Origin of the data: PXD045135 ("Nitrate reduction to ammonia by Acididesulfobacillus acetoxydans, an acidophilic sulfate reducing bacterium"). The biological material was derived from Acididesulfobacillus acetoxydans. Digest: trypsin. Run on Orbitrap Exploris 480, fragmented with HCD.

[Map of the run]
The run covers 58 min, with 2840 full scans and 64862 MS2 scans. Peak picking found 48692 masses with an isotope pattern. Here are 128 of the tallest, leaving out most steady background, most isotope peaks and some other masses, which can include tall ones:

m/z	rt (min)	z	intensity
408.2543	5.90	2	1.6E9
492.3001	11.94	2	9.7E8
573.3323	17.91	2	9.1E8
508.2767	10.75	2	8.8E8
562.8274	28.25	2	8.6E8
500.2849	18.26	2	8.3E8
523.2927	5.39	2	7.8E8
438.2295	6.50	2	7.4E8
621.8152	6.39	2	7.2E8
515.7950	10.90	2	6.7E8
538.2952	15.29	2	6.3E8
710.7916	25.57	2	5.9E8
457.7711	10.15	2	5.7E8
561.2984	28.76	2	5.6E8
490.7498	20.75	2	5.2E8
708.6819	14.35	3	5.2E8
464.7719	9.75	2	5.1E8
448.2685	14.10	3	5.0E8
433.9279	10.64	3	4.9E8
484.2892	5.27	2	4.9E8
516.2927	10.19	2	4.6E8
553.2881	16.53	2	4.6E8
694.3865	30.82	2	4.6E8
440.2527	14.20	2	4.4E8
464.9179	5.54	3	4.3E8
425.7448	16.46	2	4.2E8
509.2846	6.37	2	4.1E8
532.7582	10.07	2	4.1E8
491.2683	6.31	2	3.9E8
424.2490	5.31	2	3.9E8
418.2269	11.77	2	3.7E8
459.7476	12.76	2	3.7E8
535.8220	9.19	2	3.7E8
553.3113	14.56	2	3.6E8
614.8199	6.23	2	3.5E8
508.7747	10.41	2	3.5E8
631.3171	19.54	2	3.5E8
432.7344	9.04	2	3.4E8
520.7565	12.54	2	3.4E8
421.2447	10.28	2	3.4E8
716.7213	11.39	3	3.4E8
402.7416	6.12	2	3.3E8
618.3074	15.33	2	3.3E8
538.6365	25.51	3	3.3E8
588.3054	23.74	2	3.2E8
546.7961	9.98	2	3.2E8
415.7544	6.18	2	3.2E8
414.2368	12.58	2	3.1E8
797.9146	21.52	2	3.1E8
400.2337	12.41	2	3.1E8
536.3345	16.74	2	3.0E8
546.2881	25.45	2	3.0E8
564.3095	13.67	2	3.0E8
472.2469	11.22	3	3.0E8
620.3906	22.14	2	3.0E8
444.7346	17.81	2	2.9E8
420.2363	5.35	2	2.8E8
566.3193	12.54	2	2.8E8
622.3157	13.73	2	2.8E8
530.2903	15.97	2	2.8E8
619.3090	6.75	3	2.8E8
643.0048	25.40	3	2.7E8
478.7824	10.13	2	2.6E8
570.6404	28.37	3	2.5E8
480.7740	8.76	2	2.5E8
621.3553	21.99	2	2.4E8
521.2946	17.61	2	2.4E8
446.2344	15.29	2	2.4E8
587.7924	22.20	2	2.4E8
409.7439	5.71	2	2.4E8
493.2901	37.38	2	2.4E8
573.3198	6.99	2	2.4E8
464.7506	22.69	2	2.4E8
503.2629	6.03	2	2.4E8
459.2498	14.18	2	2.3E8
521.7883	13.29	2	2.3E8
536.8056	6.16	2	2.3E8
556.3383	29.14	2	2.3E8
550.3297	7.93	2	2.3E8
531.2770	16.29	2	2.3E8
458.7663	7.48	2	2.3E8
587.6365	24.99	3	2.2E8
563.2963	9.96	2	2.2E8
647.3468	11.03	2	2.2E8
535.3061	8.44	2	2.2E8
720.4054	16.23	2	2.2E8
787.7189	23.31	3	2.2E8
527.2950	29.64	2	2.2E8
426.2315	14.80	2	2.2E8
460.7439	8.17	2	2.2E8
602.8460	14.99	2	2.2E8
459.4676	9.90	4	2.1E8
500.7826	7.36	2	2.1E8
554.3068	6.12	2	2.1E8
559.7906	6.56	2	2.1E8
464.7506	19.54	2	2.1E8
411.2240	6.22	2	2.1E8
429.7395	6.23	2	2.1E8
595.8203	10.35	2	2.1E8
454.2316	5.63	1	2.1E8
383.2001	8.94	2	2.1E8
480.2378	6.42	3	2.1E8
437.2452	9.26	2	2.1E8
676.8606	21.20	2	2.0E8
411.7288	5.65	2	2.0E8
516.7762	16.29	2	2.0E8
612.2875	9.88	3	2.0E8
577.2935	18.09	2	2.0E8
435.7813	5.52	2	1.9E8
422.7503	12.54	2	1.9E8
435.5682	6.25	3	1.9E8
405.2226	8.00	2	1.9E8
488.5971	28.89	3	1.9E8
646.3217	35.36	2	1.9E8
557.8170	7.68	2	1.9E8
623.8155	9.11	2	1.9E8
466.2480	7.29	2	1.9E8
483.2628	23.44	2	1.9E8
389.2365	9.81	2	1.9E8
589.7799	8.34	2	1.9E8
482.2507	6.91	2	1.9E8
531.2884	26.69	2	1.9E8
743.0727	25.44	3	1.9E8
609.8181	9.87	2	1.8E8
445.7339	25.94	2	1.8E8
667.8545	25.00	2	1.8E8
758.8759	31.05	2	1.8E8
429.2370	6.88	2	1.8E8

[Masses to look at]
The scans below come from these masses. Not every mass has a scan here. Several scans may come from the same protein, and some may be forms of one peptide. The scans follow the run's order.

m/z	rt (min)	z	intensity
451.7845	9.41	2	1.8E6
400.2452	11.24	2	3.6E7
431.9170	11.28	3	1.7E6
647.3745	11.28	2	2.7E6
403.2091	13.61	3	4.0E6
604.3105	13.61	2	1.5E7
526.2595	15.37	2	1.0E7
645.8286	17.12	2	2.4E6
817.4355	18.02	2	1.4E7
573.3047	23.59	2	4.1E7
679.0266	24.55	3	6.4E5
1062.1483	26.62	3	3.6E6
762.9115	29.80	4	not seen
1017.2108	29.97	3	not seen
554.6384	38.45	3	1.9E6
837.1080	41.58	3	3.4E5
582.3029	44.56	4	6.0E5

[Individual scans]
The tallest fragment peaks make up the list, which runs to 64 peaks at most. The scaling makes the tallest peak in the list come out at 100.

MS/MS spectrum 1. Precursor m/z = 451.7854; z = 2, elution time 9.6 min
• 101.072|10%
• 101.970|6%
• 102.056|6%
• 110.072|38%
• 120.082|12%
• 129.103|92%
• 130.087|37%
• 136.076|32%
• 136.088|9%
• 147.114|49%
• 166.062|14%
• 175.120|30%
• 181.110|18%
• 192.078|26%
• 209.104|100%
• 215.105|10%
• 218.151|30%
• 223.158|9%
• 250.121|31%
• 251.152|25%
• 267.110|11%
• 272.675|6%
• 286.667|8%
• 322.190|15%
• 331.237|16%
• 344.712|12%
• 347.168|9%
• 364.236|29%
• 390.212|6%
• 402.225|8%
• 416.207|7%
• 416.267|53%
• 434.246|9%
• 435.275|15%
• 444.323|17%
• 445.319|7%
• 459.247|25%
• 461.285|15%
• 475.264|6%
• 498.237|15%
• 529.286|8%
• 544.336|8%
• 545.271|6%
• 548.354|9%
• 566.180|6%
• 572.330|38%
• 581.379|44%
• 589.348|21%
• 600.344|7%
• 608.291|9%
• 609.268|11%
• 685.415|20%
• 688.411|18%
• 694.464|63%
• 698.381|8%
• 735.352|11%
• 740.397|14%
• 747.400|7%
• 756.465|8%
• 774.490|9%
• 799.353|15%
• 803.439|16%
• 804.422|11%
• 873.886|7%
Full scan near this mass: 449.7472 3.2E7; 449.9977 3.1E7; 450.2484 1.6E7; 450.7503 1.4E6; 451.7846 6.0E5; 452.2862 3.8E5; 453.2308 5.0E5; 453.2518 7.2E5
Peak annotations:
ion	m/z
y1 +K	147.114
y2 +A	218.151
y3 +L	331.237
y4 +L	444.323
y5 +H	581.379
y6 +I	694.464
y7^2+ +H	416.267
b2 +AH	209.104
b3 +I	322.190
b4 +H	459.247
b5 +L	572.330
b5^2+	286.667
b6 +L	685.415
b7 +A	756.465
y1-H2O	129.103
y1-NH3	130.087
a2	181.110
a5	544.336
int. HI-CO	223.158
int. HI	251.152
int. IHL	364.236
int. HLLA	435.275
immonium H	110.072
Plausible peptides:
1. AHIHLLAK, firm
Source protein: Phosphate propanoyltransferase (DEACI_0805, A0A8S0XCS4)

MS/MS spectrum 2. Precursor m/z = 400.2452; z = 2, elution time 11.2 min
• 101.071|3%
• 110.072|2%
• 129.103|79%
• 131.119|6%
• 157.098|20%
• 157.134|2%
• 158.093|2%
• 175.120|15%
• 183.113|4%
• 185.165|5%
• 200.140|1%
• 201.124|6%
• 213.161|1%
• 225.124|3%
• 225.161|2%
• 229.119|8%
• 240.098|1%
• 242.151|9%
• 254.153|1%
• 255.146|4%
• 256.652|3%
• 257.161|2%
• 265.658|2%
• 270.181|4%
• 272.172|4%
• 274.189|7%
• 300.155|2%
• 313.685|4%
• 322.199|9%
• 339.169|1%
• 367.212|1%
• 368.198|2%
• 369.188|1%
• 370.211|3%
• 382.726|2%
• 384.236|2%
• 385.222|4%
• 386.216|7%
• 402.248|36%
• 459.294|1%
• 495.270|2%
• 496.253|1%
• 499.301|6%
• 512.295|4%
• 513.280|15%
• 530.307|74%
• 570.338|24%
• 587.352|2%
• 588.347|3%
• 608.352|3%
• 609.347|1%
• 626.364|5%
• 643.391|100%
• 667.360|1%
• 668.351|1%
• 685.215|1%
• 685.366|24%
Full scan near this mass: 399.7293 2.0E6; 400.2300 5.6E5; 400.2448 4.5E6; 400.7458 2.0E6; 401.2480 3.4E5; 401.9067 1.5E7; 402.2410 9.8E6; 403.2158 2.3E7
Peak annotations:
ion	m/z
y1 +R	175.120
y2 +V	274.189
y3 +Q	402.248
y4 +Q	530.307
y4^2+	265.658
y5 +L	643.391
y5^2+	322.199
b2 +GV	157.098
b3 +L	270.181
y1-NH3	158.093
y2-NH3	257.161
y3-H2O	384.236
y3-NH3	385.222
y4-H2O	512.295
y4-NH3	513.280
y5-NH3	626.364
y5-NH3^2+	313.685
a2	129.103
int. VL-CO	185.165
int. VL	213.161
int. LQ	242.151
int. LQQ	370.211
immonium Q	101.071
Plausible peptides:
1. GVLQQVR, firm
Source protein: Phosphate propanoyltransferase (DEACI_0805, A0A8S0XCS4)
Probable co-eluting peptide: LDALNPR, 2+, precursor 399.73. Ions: b2 229.119, y2 272.172, b3 300.155, y3 386.216, y4 499.301, y5 570.338, y6 685.366

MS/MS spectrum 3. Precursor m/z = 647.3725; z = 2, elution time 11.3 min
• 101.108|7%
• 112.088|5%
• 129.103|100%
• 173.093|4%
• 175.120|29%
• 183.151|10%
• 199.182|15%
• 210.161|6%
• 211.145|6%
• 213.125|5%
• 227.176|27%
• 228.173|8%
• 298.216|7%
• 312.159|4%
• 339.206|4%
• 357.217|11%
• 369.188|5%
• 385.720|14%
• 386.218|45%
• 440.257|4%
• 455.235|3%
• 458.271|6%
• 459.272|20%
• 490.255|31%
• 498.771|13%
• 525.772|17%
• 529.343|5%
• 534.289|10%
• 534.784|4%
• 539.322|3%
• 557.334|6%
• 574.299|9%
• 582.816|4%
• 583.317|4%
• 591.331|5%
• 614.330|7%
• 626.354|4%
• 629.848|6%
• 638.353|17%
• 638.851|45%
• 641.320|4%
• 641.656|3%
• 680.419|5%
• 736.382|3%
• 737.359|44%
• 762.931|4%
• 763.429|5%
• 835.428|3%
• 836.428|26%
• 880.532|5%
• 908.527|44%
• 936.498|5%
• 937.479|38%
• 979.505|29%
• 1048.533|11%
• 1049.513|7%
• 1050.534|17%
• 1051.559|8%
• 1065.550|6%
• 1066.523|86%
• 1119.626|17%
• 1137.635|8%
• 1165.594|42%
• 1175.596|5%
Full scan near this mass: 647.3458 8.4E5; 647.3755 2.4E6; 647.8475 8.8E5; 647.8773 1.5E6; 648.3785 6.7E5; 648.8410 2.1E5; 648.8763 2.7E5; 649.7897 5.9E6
Peak annotations:
ion	m/z
y1 +R	175.120
y3 +PN	386.218
y5 +VE	614.330
y6^2+ +R	385.720
y8^2+ +PE	498.771
y9^2+ +A	534.289
b2 +LL	227.176
b3 +A	298.216
b6 +PER	680.419
b8 +VE	908.527
b10 +PN	1119.626
y3-NH3	369.188
y8-NH3	979.505
y8-NH3^2+	490.255
y9-NH3	1050.534
y9-NH3^2+	525.772
a2	199.182
a8	880.532
precursor-H2O^2+	638.353
precursor-NH3^2+	638.851
immonium R-NH3	112.088
Plausible peptides:
1. LLAPERVEPNR, firm
Source protein: Phosphate propanoyltransferase (DEACI_0805, A0A8S0XCS4)
Probable co-eluting peptide: KVETVYDNVAR, 2+, precursor 647.35. Ions: b2 228.173, b3 357.217, y4 459.272, b5 557.334, y5 574.299, y6 737.359, b7 835.428, y7 836.428, y8 937.479, b9 1048.533, y9 1066.523, y10 1165.594

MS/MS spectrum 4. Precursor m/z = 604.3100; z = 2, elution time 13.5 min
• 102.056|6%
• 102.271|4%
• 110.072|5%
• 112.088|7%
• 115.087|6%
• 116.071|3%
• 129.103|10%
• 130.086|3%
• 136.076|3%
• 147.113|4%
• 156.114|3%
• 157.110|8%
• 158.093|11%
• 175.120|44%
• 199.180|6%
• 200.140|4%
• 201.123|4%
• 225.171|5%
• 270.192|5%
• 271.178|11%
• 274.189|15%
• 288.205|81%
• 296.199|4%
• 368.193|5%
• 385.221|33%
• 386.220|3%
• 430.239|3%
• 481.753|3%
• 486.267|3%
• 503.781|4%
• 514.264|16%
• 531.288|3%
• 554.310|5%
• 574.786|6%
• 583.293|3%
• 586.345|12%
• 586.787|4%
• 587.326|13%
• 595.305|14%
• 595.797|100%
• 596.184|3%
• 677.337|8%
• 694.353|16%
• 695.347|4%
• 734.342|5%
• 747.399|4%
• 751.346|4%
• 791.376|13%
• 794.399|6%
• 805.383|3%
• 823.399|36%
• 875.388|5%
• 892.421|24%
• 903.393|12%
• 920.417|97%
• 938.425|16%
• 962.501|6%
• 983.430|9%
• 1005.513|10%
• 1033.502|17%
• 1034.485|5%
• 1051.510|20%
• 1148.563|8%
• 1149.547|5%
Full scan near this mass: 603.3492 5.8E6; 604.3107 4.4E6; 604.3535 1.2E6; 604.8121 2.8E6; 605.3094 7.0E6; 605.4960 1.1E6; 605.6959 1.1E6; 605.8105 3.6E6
Peak annotations:
ion	m/z
y1 +R	175.120
y2 +L	288.205
y5 +GGE	531.288
y6 +Y	694.353
y7 +E	823.399
y8 +D	938.425
y9 +L	1051.510
b2 +RL	270.192
b3 +D	385.221
b4 +E	514.264
b6 +YG	734.342
b7 +G	791.376
b8 +E	920.417
b9 +L	1033.502
y1-H2O	157.110
y1-NH3	158.093
y2-NH3	271.178
y7-H2O	805.383
y9-NH3	1034.485
b3-NH3	368.193
b8-NH3	903.393
a4	486.267
a8	892.421
precursor-H2O^2+	595.305
precursor-NH3^2+	595.797
immonium E	102.056
immonium R-NH3	112.088
immonium Y	136.076
Plausible peptides:
1. RLDEYGGELR, firm
Source protein: NADH oxidase (DEACI_1308, A0A8S0W3M4)

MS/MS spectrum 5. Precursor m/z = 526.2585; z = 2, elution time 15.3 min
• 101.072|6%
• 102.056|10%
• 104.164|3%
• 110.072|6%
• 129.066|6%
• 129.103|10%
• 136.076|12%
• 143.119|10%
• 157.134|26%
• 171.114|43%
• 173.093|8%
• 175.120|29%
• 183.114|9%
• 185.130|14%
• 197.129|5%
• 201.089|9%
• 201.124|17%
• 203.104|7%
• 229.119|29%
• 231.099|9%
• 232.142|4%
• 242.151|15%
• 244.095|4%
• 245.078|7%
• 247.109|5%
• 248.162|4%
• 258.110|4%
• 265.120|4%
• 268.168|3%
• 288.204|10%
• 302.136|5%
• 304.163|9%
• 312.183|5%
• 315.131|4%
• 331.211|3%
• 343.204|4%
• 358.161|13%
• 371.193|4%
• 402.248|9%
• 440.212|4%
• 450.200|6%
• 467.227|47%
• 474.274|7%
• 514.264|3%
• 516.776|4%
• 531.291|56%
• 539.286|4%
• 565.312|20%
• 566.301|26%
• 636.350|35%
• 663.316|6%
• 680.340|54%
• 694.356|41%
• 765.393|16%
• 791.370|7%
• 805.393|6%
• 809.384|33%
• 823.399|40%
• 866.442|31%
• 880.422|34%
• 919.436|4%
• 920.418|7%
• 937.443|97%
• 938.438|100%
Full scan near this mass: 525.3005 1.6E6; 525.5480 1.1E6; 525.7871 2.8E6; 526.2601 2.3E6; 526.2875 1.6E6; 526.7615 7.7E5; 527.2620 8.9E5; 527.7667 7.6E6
Relative to scan 4, this peptide measures about 156.10 Da lighter. The peaks in common include scan 4's y1, y2, y5, y6 and y7. Shifted by that mass: that scan's b3 to 229.119 (b2 here), b4 to 358.161 (b3 here).
Peak annotations:
ion	m/z
y1 +R	175.120
y2 +L	288.204
y4 +GE	474.274
y5 +G	531.291
y6 +Y	694.356
y7 +E	823.399
b2 +LD	229.119
b3 +E	358.161
y5-NH3	514.264
y7-H2O	805.393
y8-H2O	920.418
a2	201.124
int. GGE	244.095
immonium E	102.056
immonium Y	136.076
Plausible peptides:
1. LDEYGGELR, firm
Source protein: NADH oxidase (DEACI_1308, A0A8S0W3M4)

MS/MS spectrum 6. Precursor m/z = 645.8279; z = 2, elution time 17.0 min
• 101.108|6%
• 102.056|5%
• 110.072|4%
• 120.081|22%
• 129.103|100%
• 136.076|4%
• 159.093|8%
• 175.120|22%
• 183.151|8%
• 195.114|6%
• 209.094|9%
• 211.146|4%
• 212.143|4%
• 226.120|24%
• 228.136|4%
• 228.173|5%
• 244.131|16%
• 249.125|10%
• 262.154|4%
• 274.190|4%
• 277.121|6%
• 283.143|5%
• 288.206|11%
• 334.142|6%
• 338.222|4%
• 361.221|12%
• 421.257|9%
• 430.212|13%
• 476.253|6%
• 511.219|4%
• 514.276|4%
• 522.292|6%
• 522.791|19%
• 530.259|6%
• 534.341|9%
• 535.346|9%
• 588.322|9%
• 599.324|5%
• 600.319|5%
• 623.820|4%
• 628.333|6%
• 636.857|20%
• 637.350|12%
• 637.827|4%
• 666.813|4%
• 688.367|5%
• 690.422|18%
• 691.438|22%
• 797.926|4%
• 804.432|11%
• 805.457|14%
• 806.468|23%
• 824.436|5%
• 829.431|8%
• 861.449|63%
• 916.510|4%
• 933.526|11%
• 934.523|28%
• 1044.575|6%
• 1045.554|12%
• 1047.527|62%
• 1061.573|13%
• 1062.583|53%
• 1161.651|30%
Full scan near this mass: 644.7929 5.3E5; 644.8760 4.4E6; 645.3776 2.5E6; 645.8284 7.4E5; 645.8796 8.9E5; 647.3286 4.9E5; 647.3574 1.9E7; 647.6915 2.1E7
Peak annotations:
ion	m/z
y1 +R	175.120
y2 +S	262.154
y3 +V	361.221
y4 +D	476.253
y7 +NTL	804.432
y8 +G	861.449
y9 +W	1047.527
y10^2+ +K	588.322
b2 +DK	244.131
b3 +W	430.212
b2-H2O	226.120
immonium K	101.108
immonium W	159.093
Plausible peptides:
1. DKWGNTLDVSR, firm
Source protein: Phosphate propanoyltransferase (DEACI_0805, A0A8S0XCS4)
Probable co-eluting peptide: KVQQDGVIFVR, 2+, precursor 644.88. Ions: b2 228.173, y2 274.190, y3 421.257, y4 534.341, b5 599.324, y8 933.526

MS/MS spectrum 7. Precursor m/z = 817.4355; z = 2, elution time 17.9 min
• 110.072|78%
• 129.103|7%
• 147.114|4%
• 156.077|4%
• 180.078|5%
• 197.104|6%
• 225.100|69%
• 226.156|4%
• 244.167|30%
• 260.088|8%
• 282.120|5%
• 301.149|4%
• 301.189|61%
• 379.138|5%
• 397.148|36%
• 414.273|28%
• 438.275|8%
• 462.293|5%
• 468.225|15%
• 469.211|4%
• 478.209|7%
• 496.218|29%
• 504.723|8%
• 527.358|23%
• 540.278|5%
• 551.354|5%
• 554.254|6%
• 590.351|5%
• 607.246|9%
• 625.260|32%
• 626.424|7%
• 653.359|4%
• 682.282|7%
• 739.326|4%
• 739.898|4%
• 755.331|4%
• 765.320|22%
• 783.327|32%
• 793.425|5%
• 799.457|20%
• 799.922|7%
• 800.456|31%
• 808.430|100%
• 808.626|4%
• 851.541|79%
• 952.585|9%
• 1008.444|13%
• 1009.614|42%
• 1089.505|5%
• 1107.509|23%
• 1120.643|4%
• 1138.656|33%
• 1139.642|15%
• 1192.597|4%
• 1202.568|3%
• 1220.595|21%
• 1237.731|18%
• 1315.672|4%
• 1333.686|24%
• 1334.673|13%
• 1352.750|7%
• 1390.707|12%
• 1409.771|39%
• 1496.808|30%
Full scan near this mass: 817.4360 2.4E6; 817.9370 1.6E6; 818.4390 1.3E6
Peak annotations:
ion	m/z
y1 +K	147.114
y2 +P	244.167
y3 +G	301.189
y4 +I	414.273
y5 +L	527.358
y6 +V	626.424
y9 +PGA	851.541
y10 +T	952.585
y11 +G	1009.614
y12 +E	1138.656
y13 +V	1237.731
y14 +D	1352.750
y15 +G	1409.771
y16 +S	1496.808
b2 +HS	225.100
b3 +G	282.120
b4 +D	397.148
b5 +V	496.218
b6 +E	625.260
b7 +G	682.282
b8 +T	783.327
b10^2+ +PG	469.211
b11 +A	1008.444
b11^2+	504.723
b12 +V	1107.509
b12^2+	554.254
b13 +L	1220.595
b14 +I	1333.686
b15 +G	1390.707
y1-H2O	129.103
y2-H2O	226.156
y12-H2O	1120.643
y16-H2O^2+	739.898
b4-H2O	379.138
b5-H2O	478.209
b6-H2O	607.246
b8-H2O	765.320
b12-H2O	1089.505
b14-H2O	1315.672
a2	197.104
a5	468.225
a8	755.331
a13	1192.597
precursor-H2O^2+	808.430
int. SGD	260.088
int. PGAVL	438.275
immonium H	110.072
Plausible peptides:
1. HSGDVEGTPGAVLIGPK, firm
Source protein: Phosphate propanoyltransferase (DEACI_0805, A0A8S0XCS4)

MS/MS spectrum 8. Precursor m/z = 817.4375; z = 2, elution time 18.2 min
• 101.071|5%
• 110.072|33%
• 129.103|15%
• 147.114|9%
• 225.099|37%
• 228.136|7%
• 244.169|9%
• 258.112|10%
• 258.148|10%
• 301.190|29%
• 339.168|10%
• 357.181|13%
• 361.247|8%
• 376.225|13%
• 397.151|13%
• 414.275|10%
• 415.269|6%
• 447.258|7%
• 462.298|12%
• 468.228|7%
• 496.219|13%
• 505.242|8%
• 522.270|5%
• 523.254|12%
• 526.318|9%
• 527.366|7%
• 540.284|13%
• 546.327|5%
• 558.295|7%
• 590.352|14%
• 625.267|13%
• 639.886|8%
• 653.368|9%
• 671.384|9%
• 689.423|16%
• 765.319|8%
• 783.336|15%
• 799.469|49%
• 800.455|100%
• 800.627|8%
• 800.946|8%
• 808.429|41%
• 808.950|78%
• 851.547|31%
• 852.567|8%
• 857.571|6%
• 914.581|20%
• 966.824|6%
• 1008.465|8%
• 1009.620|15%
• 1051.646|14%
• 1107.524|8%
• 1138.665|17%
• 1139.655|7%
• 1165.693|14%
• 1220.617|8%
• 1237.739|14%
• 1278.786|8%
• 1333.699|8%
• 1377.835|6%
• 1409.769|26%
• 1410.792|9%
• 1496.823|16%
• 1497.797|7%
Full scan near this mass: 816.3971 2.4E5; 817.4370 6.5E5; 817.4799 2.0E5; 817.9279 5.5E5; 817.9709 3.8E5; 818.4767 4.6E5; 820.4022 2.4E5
The same precursor as scan 7 and at about the same time. The peaks in common include that scan's y4, y5, y9, y11, y12, y13, y15 and y16.
Peak annotations:
ion	m/z
y1 +K	147.114
y2 +P	244.169
y3 +G	301.190
y4 +I	414.275
y5 +L	527.366
y9	851.547
y11 +GT	1009.620
y12 +E	1138.665
y13 +V	1237.739
y15 +GD	1409.769
y16 +S	1496.823
b2 +HS	225.099
b4 +GD	397.151
b5 +V	496.219
b6 +E	625.267
b8 +GT	783.336
b11 +PGA	1008.465
b12 +V	1107.524
b13 +L	1220.617
b14 +I	1333.699
y1-H2O	129.103
b8-H2O	765.319
a5	468.228
precursor-H2O^2+	808.429
int. GAV	228.136
immonium H	110.072
Plausible peptides:
1. HSGDVEGTPGAVLIGPK, firm
Source protein: Phosphate propanoyltransferase (DEACI_0805, A0A8S0XCS4)
Probable co-eluting peptide: QEVLNHGVVIVATGAK, 2+, precursor 817.97. Ions: b2 258.112, b3 357.181, y4 376.225, y10 914.581, y14 1377.835

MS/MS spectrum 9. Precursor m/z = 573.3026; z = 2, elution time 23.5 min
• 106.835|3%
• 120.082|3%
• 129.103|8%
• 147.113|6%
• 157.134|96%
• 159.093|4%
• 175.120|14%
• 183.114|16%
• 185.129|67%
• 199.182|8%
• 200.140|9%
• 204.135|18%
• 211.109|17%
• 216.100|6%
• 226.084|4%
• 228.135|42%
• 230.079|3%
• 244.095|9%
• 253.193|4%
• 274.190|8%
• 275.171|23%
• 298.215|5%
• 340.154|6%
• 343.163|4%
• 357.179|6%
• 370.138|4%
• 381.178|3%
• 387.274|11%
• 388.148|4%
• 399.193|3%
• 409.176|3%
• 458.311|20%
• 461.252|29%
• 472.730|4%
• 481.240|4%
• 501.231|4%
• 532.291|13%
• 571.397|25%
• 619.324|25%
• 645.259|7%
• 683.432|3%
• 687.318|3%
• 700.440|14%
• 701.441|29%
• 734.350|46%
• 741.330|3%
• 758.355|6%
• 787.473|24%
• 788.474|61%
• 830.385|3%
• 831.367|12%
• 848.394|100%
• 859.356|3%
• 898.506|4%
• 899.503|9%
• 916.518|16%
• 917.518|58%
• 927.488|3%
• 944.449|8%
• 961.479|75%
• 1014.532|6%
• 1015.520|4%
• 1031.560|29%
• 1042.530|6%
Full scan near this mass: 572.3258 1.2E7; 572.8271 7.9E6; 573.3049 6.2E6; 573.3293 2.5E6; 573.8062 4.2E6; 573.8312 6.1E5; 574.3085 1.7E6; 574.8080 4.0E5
Peak annotations:
ion	m/z
y1 +K	147.113
y2 +G	204.135
y3 +A	275.171
y4 +W	461.252
y5 +A	532.291
y6 +S	619.324
y7 +D	734.350
y8 +N	848.394
y9 +L	961.479
y9^2+	481.240
b2 +AL	185.129
b3 +L	298.215
y1-H2O	129.103
y8-H2O	830.385
y8-NH3	831.367
y9-NH3	944.449
y9-NH3^2+	472.730
a2	157.134
int. ND	230.079
int. LND	343.163
int. NDSA	388.148
immonium W	159.093
Plausible peptides:
1. ALLNDSAWAGK, firm
Source protein: NADH oxidase (DEACI_1308, A0A8S0W3M4)
Probable co-eluting peptide: LNESELALVR, 2+, precursor 572.32. Ions: y1 175.120, b2 228.135, y2 274.190, b3 357.179, y3 387.274, y4 458.311, y5 571.397, y6 700.440, y7 787.473, y8 916.518

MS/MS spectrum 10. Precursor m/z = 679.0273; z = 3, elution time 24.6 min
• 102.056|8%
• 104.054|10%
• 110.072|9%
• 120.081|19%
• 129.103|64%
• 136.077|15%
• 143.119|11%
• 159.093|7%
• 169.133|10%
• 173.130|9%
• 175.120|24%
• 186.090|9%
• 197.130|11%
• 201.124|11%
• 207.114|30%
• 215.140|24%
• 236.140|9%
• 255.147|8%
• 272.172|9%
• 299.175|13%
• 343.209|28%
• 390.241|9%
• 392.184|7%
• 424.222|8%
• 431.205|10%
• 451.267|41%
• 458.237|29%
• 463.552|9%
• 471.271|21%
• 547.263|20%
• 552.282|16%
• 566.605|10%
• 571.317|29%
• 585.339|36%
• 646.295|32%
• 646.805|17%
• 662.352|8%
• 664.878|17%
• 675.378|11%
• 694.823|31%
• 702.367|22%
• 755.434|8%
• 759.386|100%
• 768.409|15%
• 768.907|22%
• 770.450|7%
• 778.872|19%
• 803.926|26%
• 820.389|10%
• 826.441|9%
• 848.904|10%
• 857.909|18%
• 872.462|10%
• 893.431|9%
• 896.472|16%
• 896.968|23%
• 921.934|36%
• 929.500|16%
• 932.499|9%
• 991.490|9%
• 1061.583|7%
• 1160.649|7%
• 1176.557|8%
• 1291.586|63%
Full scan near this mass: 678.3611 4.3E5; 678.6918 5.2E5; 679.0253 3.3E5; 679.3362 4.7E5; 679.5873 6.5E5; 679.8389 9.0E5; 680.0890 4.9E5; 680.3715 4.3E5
Peak annotations:
ion	m/z
y4	390.241
y9	932.499
y13^2+	675.378
y15^2+ +GE	768.409
y16^2+ +A	803.926
y18^2+ +GQ	896.472
b17^2+	872.462
y1-H2O	129.103
y6-H2O	585.339
y9-NH3^2+	458.237
a1	102.056
a2	215.140
immonium F	120.081
y15^2+ 13C	768.907
y18^2+ 13C	896.968
Plausible peptides:
1. ELGQAGEFAAKETVNVVGSK with an M+1 precursor, fair
Source protein: Phosphate propanoyltransferase (DEACI_0805, A0A8S0XCS4), if the peptide is right

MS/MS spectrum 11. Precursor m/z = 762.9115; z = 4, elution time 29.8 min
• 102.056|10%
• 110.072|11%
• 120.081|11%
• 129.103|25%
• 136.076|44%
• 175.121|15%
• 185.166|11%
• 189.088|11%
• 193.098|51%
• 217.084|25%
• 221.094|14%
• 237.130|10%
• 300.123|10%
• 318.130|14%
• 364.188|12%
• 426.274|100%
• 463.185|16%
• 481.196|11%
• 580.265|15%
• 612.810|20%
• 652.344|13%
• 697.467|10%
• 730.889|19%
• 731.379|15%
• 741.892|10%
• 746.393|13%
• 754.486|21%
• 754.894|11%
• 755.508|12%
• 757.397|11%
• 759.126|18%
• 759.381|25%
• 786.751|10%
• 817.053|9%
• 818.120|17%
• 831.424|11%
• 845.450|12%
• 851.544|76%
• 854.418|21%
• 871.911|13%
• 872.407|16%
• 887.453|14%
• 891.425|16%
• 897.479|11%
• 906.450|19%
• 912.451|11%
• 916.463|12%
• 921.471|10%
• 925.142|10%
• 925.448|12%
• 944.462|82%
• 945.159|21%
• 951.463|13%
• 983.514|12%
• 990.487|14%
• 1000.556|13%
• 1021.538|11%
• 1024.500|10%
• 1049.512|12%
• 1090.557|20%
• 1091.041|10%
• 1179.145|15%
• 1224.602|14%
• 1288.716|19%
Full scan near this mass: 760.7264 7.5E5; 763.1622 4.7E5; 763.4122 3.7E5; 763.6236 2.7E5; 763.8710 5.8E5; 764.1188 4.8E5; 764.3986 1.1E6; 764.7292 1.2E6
Peak annotations:
ion	m/z
y7	697.467
y8 +G	754.486
y9 +P	851.544
y9^2+	426.274
y20^2+	1000.556
b2 +TD	217.084
b3 +T	318.130
b4 +Y	481.196
b5 +V	580.265
b10	1049.512
b17^2+	906.450
y1-H2O	129.103
b3-H2O	300.123
b4-H2O	463.185
b8-H2O	845.450
b21-H2O^2+	1090.557
b21-NH3^2+	1091.041
a2	189.088
int. TYV	364.188
immonium E	102.056
immonium H	110.072
immonium Y	136.076
Plausible peptides:
1. TDTYVLGIDAPLRHSGDVEGTPGAVLIGPK, good
Source protein: Phosphate propanoyltransferase (DEACI_0805, A0A8S0XCS4)

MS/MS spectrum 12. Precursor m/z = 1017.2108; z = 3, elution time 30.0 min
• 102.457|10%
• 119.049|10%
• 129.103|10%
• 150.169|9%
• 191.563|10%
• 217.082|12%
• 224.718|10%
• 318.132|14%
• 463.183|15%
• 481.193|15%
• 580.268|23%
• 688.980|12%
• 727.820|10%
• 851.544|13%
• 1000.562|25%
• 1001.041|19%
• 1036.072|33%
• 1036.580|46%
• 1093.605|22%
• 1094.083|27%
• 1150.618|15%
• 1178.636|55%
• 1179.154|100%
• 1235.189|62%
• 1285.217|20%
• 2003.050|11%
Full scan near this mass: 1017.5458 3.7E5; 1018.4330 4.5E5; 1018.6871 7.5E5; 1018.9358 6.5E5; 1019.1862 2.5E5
Peak annotations:
ion	m/z
y9	851.544
y20^2+	1000.562
y21^2+ +A	1036.072
y22^2+ +D	1093.605
y24^2+ +GI	1178.636
y25^2+ +L	1235.189
b2 +TD	217.082
b3 +T	318.132
b4 +Y	481.193
b5 +V	580.268
y1-H2O	129.103
b4-H2O	463.183
y21^2+ 13C	1036.580
Plausible peptides:
1. TDTYVLGIDAPLRHSGDVEGTPGAVLIGPK with an M+1 precursor, good
Source protein: Phosphate propanoyltransferase (DEACI_0805, A0A8S0XCS4)

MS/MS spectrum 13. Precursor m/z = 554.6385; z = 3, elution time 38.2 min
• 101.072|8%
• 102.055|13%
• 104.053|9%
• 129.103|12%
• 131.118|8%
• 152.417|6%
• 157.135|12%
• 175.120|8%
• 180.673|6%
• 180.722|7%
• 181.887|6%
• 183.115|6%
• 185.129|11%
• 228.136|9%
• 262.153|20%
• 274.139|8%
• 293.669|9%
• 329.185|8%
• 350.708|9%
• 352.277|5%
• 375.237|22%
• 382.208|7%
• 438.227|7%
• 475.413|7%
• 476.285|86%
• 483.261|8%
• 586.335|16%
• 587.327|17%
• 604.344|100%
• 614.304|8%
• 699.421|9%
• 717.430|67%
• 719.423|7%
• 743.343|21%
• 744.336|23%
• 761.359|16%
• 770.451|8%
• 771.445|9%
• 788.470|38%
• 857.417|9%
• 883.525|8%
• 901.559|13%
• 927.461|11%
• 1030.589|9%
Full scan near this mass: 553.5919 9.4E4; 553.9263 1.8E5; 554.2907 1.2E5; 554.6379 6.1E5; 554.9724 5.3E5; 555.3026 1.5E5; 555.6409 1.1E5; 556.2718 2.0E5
Peak annotations:
ion	m/z
y1 +R	175.120
y2 +S	262.153
y3 +L	375.237
y4 +T	476.285
y5 +Q	604.344
y6 +L	717.430
y7 +A	788.470
y8 +L	901.559
y9 +E	1030.589
b2 +LN	228.136
b3 +T	329.185
b7	761.359
y5-H2O	586.335
y5-NH3	587.327
y5-H2O^2+	293.669
y6-H2O	699.421
y6-NH3^2+	350.708
y7-H2O	770.451
y7-NH3	771.445
b4-H2O	382.208
b5-H2O	483.261
b6-H2O	614.304
b7-H2O	743.343
b7-NH3	744.336
b8-NH3	857.417
b9-H2O	927.461
int. LA-CO	157.135
int. LA	185.129
int. TAT	274.139
immonium Q	101.072
immonium E	102.055
immonium M	104.053
Plausible peptides:
1. LNTATMELALQTLSR, firm
Source protein: Phosphate propanoyltransferase (DEACI_0805, A0A8S0XCS4)

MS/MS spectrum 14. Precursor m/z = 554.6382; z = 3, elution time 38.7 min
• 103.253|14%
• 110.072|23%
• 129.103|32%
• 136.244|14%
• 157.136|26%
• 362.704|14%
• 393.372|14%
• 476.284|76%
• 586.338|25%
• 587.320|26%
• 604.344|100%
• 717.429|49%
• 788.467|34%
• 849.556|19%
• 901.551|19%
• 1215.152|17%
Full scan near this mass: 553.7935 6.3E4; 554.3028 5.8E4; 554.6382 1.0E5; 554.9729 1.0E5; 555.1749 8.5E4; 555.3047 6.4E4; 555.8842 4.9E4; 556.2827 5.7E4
The same precursor as scan 13. Recurring here: that scan's y4, y5, y6, y7 and y8.
Peak annotations:
ion	m/z
y4	476.284
y5 +Q	604.344
y6 +L	717.429
y7 +A	788.467
y8 +L	901.551
y5-H2O	586.338
y5-NH3	587.320
Plausible peptides:
1. LNTATMELALQTLSR, good
Source protein: Phosphate propanoyltransferase (DEACI_0805, A0A8S0XCS4)

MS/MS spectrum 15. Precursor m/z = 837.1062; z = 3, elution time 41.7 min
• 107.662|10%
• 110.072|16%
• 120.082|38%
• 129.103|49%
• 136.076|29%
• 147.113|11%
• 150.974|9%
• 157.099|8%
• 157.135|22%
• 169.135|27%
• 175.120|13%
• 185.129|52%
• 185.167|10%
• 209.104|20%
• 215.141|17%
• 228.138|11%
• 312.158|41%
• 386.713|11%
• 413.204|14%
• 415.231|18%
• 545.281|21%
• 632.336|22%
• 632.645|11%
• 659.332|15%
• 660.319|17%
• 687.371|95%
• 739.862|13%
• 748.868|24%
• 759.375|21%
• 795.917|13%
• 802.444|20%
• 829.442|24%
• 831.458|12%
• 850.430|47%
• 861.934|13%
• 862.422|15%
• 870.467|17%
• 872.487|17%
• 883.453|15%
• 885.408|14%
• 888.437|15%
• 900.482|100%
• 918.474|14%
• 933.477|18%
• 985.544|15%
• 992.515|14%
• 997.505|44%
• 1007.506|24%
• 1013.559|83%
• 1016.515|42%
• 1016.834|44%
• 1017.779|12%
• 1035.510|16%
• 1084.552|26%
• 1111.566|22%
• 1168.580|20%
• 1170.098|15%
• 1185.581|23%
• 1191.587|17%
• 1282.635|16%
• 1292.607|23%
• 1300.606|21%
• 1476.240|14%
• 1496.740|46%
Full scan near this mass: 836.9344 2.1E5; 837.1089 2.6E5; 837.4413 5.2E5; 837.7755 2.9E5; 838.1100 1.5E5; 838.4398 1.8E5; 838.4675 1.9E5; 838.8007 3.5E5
Peak annotations:
ion	m/z
y1 +K	147.113
y6	687.371
y7 +Y	850.430
y8 +F	997.505
y9 +S	1084.552
y10 +T	1185.581
y11 +D	1300.606
y13 +PV	1496.740
y13^2+	748.868
b4	545.281
b5 +N	659.332
b6^2+ +L	386.713
b7 +G	829.442
b8 +A	900.482
b9 +I	1013.559
y1-H2O	129.103
y13-H2O^2+	739.862
b8-NH3	883.453
int. AI-CO	157.135
int. AI	185.129
int. PVD	312.158
int. PVDT	413.204
immonium H	110.072
immonium F	120.082
immonium Y	136.076
Plausible peptides:
1. HFFLNLGAIPVDTSFYPSDQIK, firm
Source protein: Phosphate propanoyltransferase (DEACI_0805, A0A8S0XCS4)

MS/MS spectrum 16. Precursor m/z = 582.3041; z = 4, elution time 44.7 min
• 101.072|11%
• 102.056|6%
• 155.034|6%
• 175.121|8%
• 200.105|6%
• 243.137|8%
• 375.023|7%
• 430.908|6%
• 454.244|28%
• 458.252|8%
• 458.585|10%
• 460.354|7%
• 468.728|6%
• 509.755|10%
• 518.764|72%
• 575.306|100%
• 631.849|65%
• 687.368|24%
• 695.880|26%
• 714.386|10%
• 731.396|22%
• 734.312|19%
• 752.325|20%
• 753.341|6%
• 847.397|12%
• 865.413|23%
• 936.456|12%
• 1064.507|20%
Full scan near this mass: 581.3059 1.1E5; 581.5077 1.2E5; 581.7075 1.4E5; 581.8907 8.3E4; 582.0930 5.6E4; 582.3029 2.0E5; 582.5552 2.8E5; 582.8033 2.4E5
Peak annotations:
ion	m/z
y1 +R	175.121
y8^2+	454.244
y9^2+ +E	518.764
y10^2+ +I	575.306
y11^2+ +I	631.849
y12^2+ +Q	695.880
y13^2+ +A	731.396
b2 +EL	243.137
b6	752.325
b7 +I	865.413
b8 +A	936.456
b8^2+	468.728
b9 +Q	1064.507
y9-H2O^2+	509.755
y12-NH3^2+	687.368
b6-H2O	734.312
b7-H2O	847.397
a1	102.056
int. AQ	200.105
immonium Q	101.072
Plausible peptides:
1. ELNHEEIAQIIESFAEAARR, good
Source protein: NADH oxidase (DEACI_1308, A0A8S0W3M4)

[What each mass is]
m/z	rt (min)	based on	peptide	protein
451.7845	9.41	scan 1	AHIHLLAK	Phosphate propanoyltransferase (A0A8S0XCS4)
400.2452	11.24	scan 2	GVLQQVR	Phosphate propanoyltransferase (A0A8S0XCS4)
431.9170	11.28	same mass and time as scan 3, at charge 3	LLAPERVEPNR	Phosphate propanoyltransferase (A0A8S0XCS4)
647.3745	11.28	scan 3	LLAPERVEPNR	Phosphate propanoyltransferase (A0A8S0XCS4)
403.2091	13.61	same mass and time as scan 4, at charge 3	RLDEYGGELR	NADH oxidase (A0A8S0W3M4)
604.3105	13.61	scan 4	RLDEYGGELR	NADH oxidase (A0A8S0W3M4)
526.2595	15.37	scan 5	LDEYGGELR	NADH oxidase (A0A8S0W3M4)
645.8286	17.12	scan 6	DKWGNTLDVSR	Phosphate propanoyltransferase (A0A8S0XCS4)
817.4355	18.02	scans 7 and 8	HSGDVEGTPGAVLIGPK	Phosphate propanoyltransferase (A0A8S0XCS4)
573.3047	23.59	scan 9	ALLNDSAWAGK	NADH oxidase (A0A8S0W3M4)
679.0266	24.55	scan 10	ELGQAGEFAAKETVNVVGSK with an M+1 precursor (uncertain)	Phosphate propanoyltransferase (A0A8S0XCS4), if the peptide is right
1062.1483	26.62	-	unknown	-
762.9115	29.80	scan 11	TDTYVLGIDAPLRHSGDVEGTPGAVLIGPK	Phosphate propanoyltransferase (A0A8S0XCS4)
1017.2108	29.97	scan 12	TDTYVLGIDAPLRHSGDVEGTPGAVLIGPK with an M+1 precursor	Phosphate propanoyltransferase (A0A8S0XCS4)
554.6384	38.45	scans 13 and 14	LNTATMELALQTLSR	Phosphate propanoyltransferase (A0A8S0XCS4)
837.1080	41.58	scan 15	HFFLNLGAIPVDTSFYPSDQIK	Phosphate propanoyltransferase (A0A8S0XCS4)
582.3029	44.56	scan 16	ELNHEEIAQIIESFAEAARR	NADH oxidase (A0A8S0W3M4)

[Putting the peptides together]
- Scans 1, 2, 3, 6, 7, 8, 11, 12, 13, 14 and 15: 8 peptides of Phosphate propanoyltransferase (DEACI_0805, A0A8S0XCS4). These scans cover residues 75-81, 97-126, 140-147, 216-226, 267-277, 358-379 and 397-411 of its 413 residues. Scan 10 may belong here too.
- Scans 4, 5, 9 and 16: 4 peptides of NADH oxidase (DEACI_1308, A0A8S0W3M4). These scans cover residues 135-154, 184-193 and 314-324 of its 330 residues.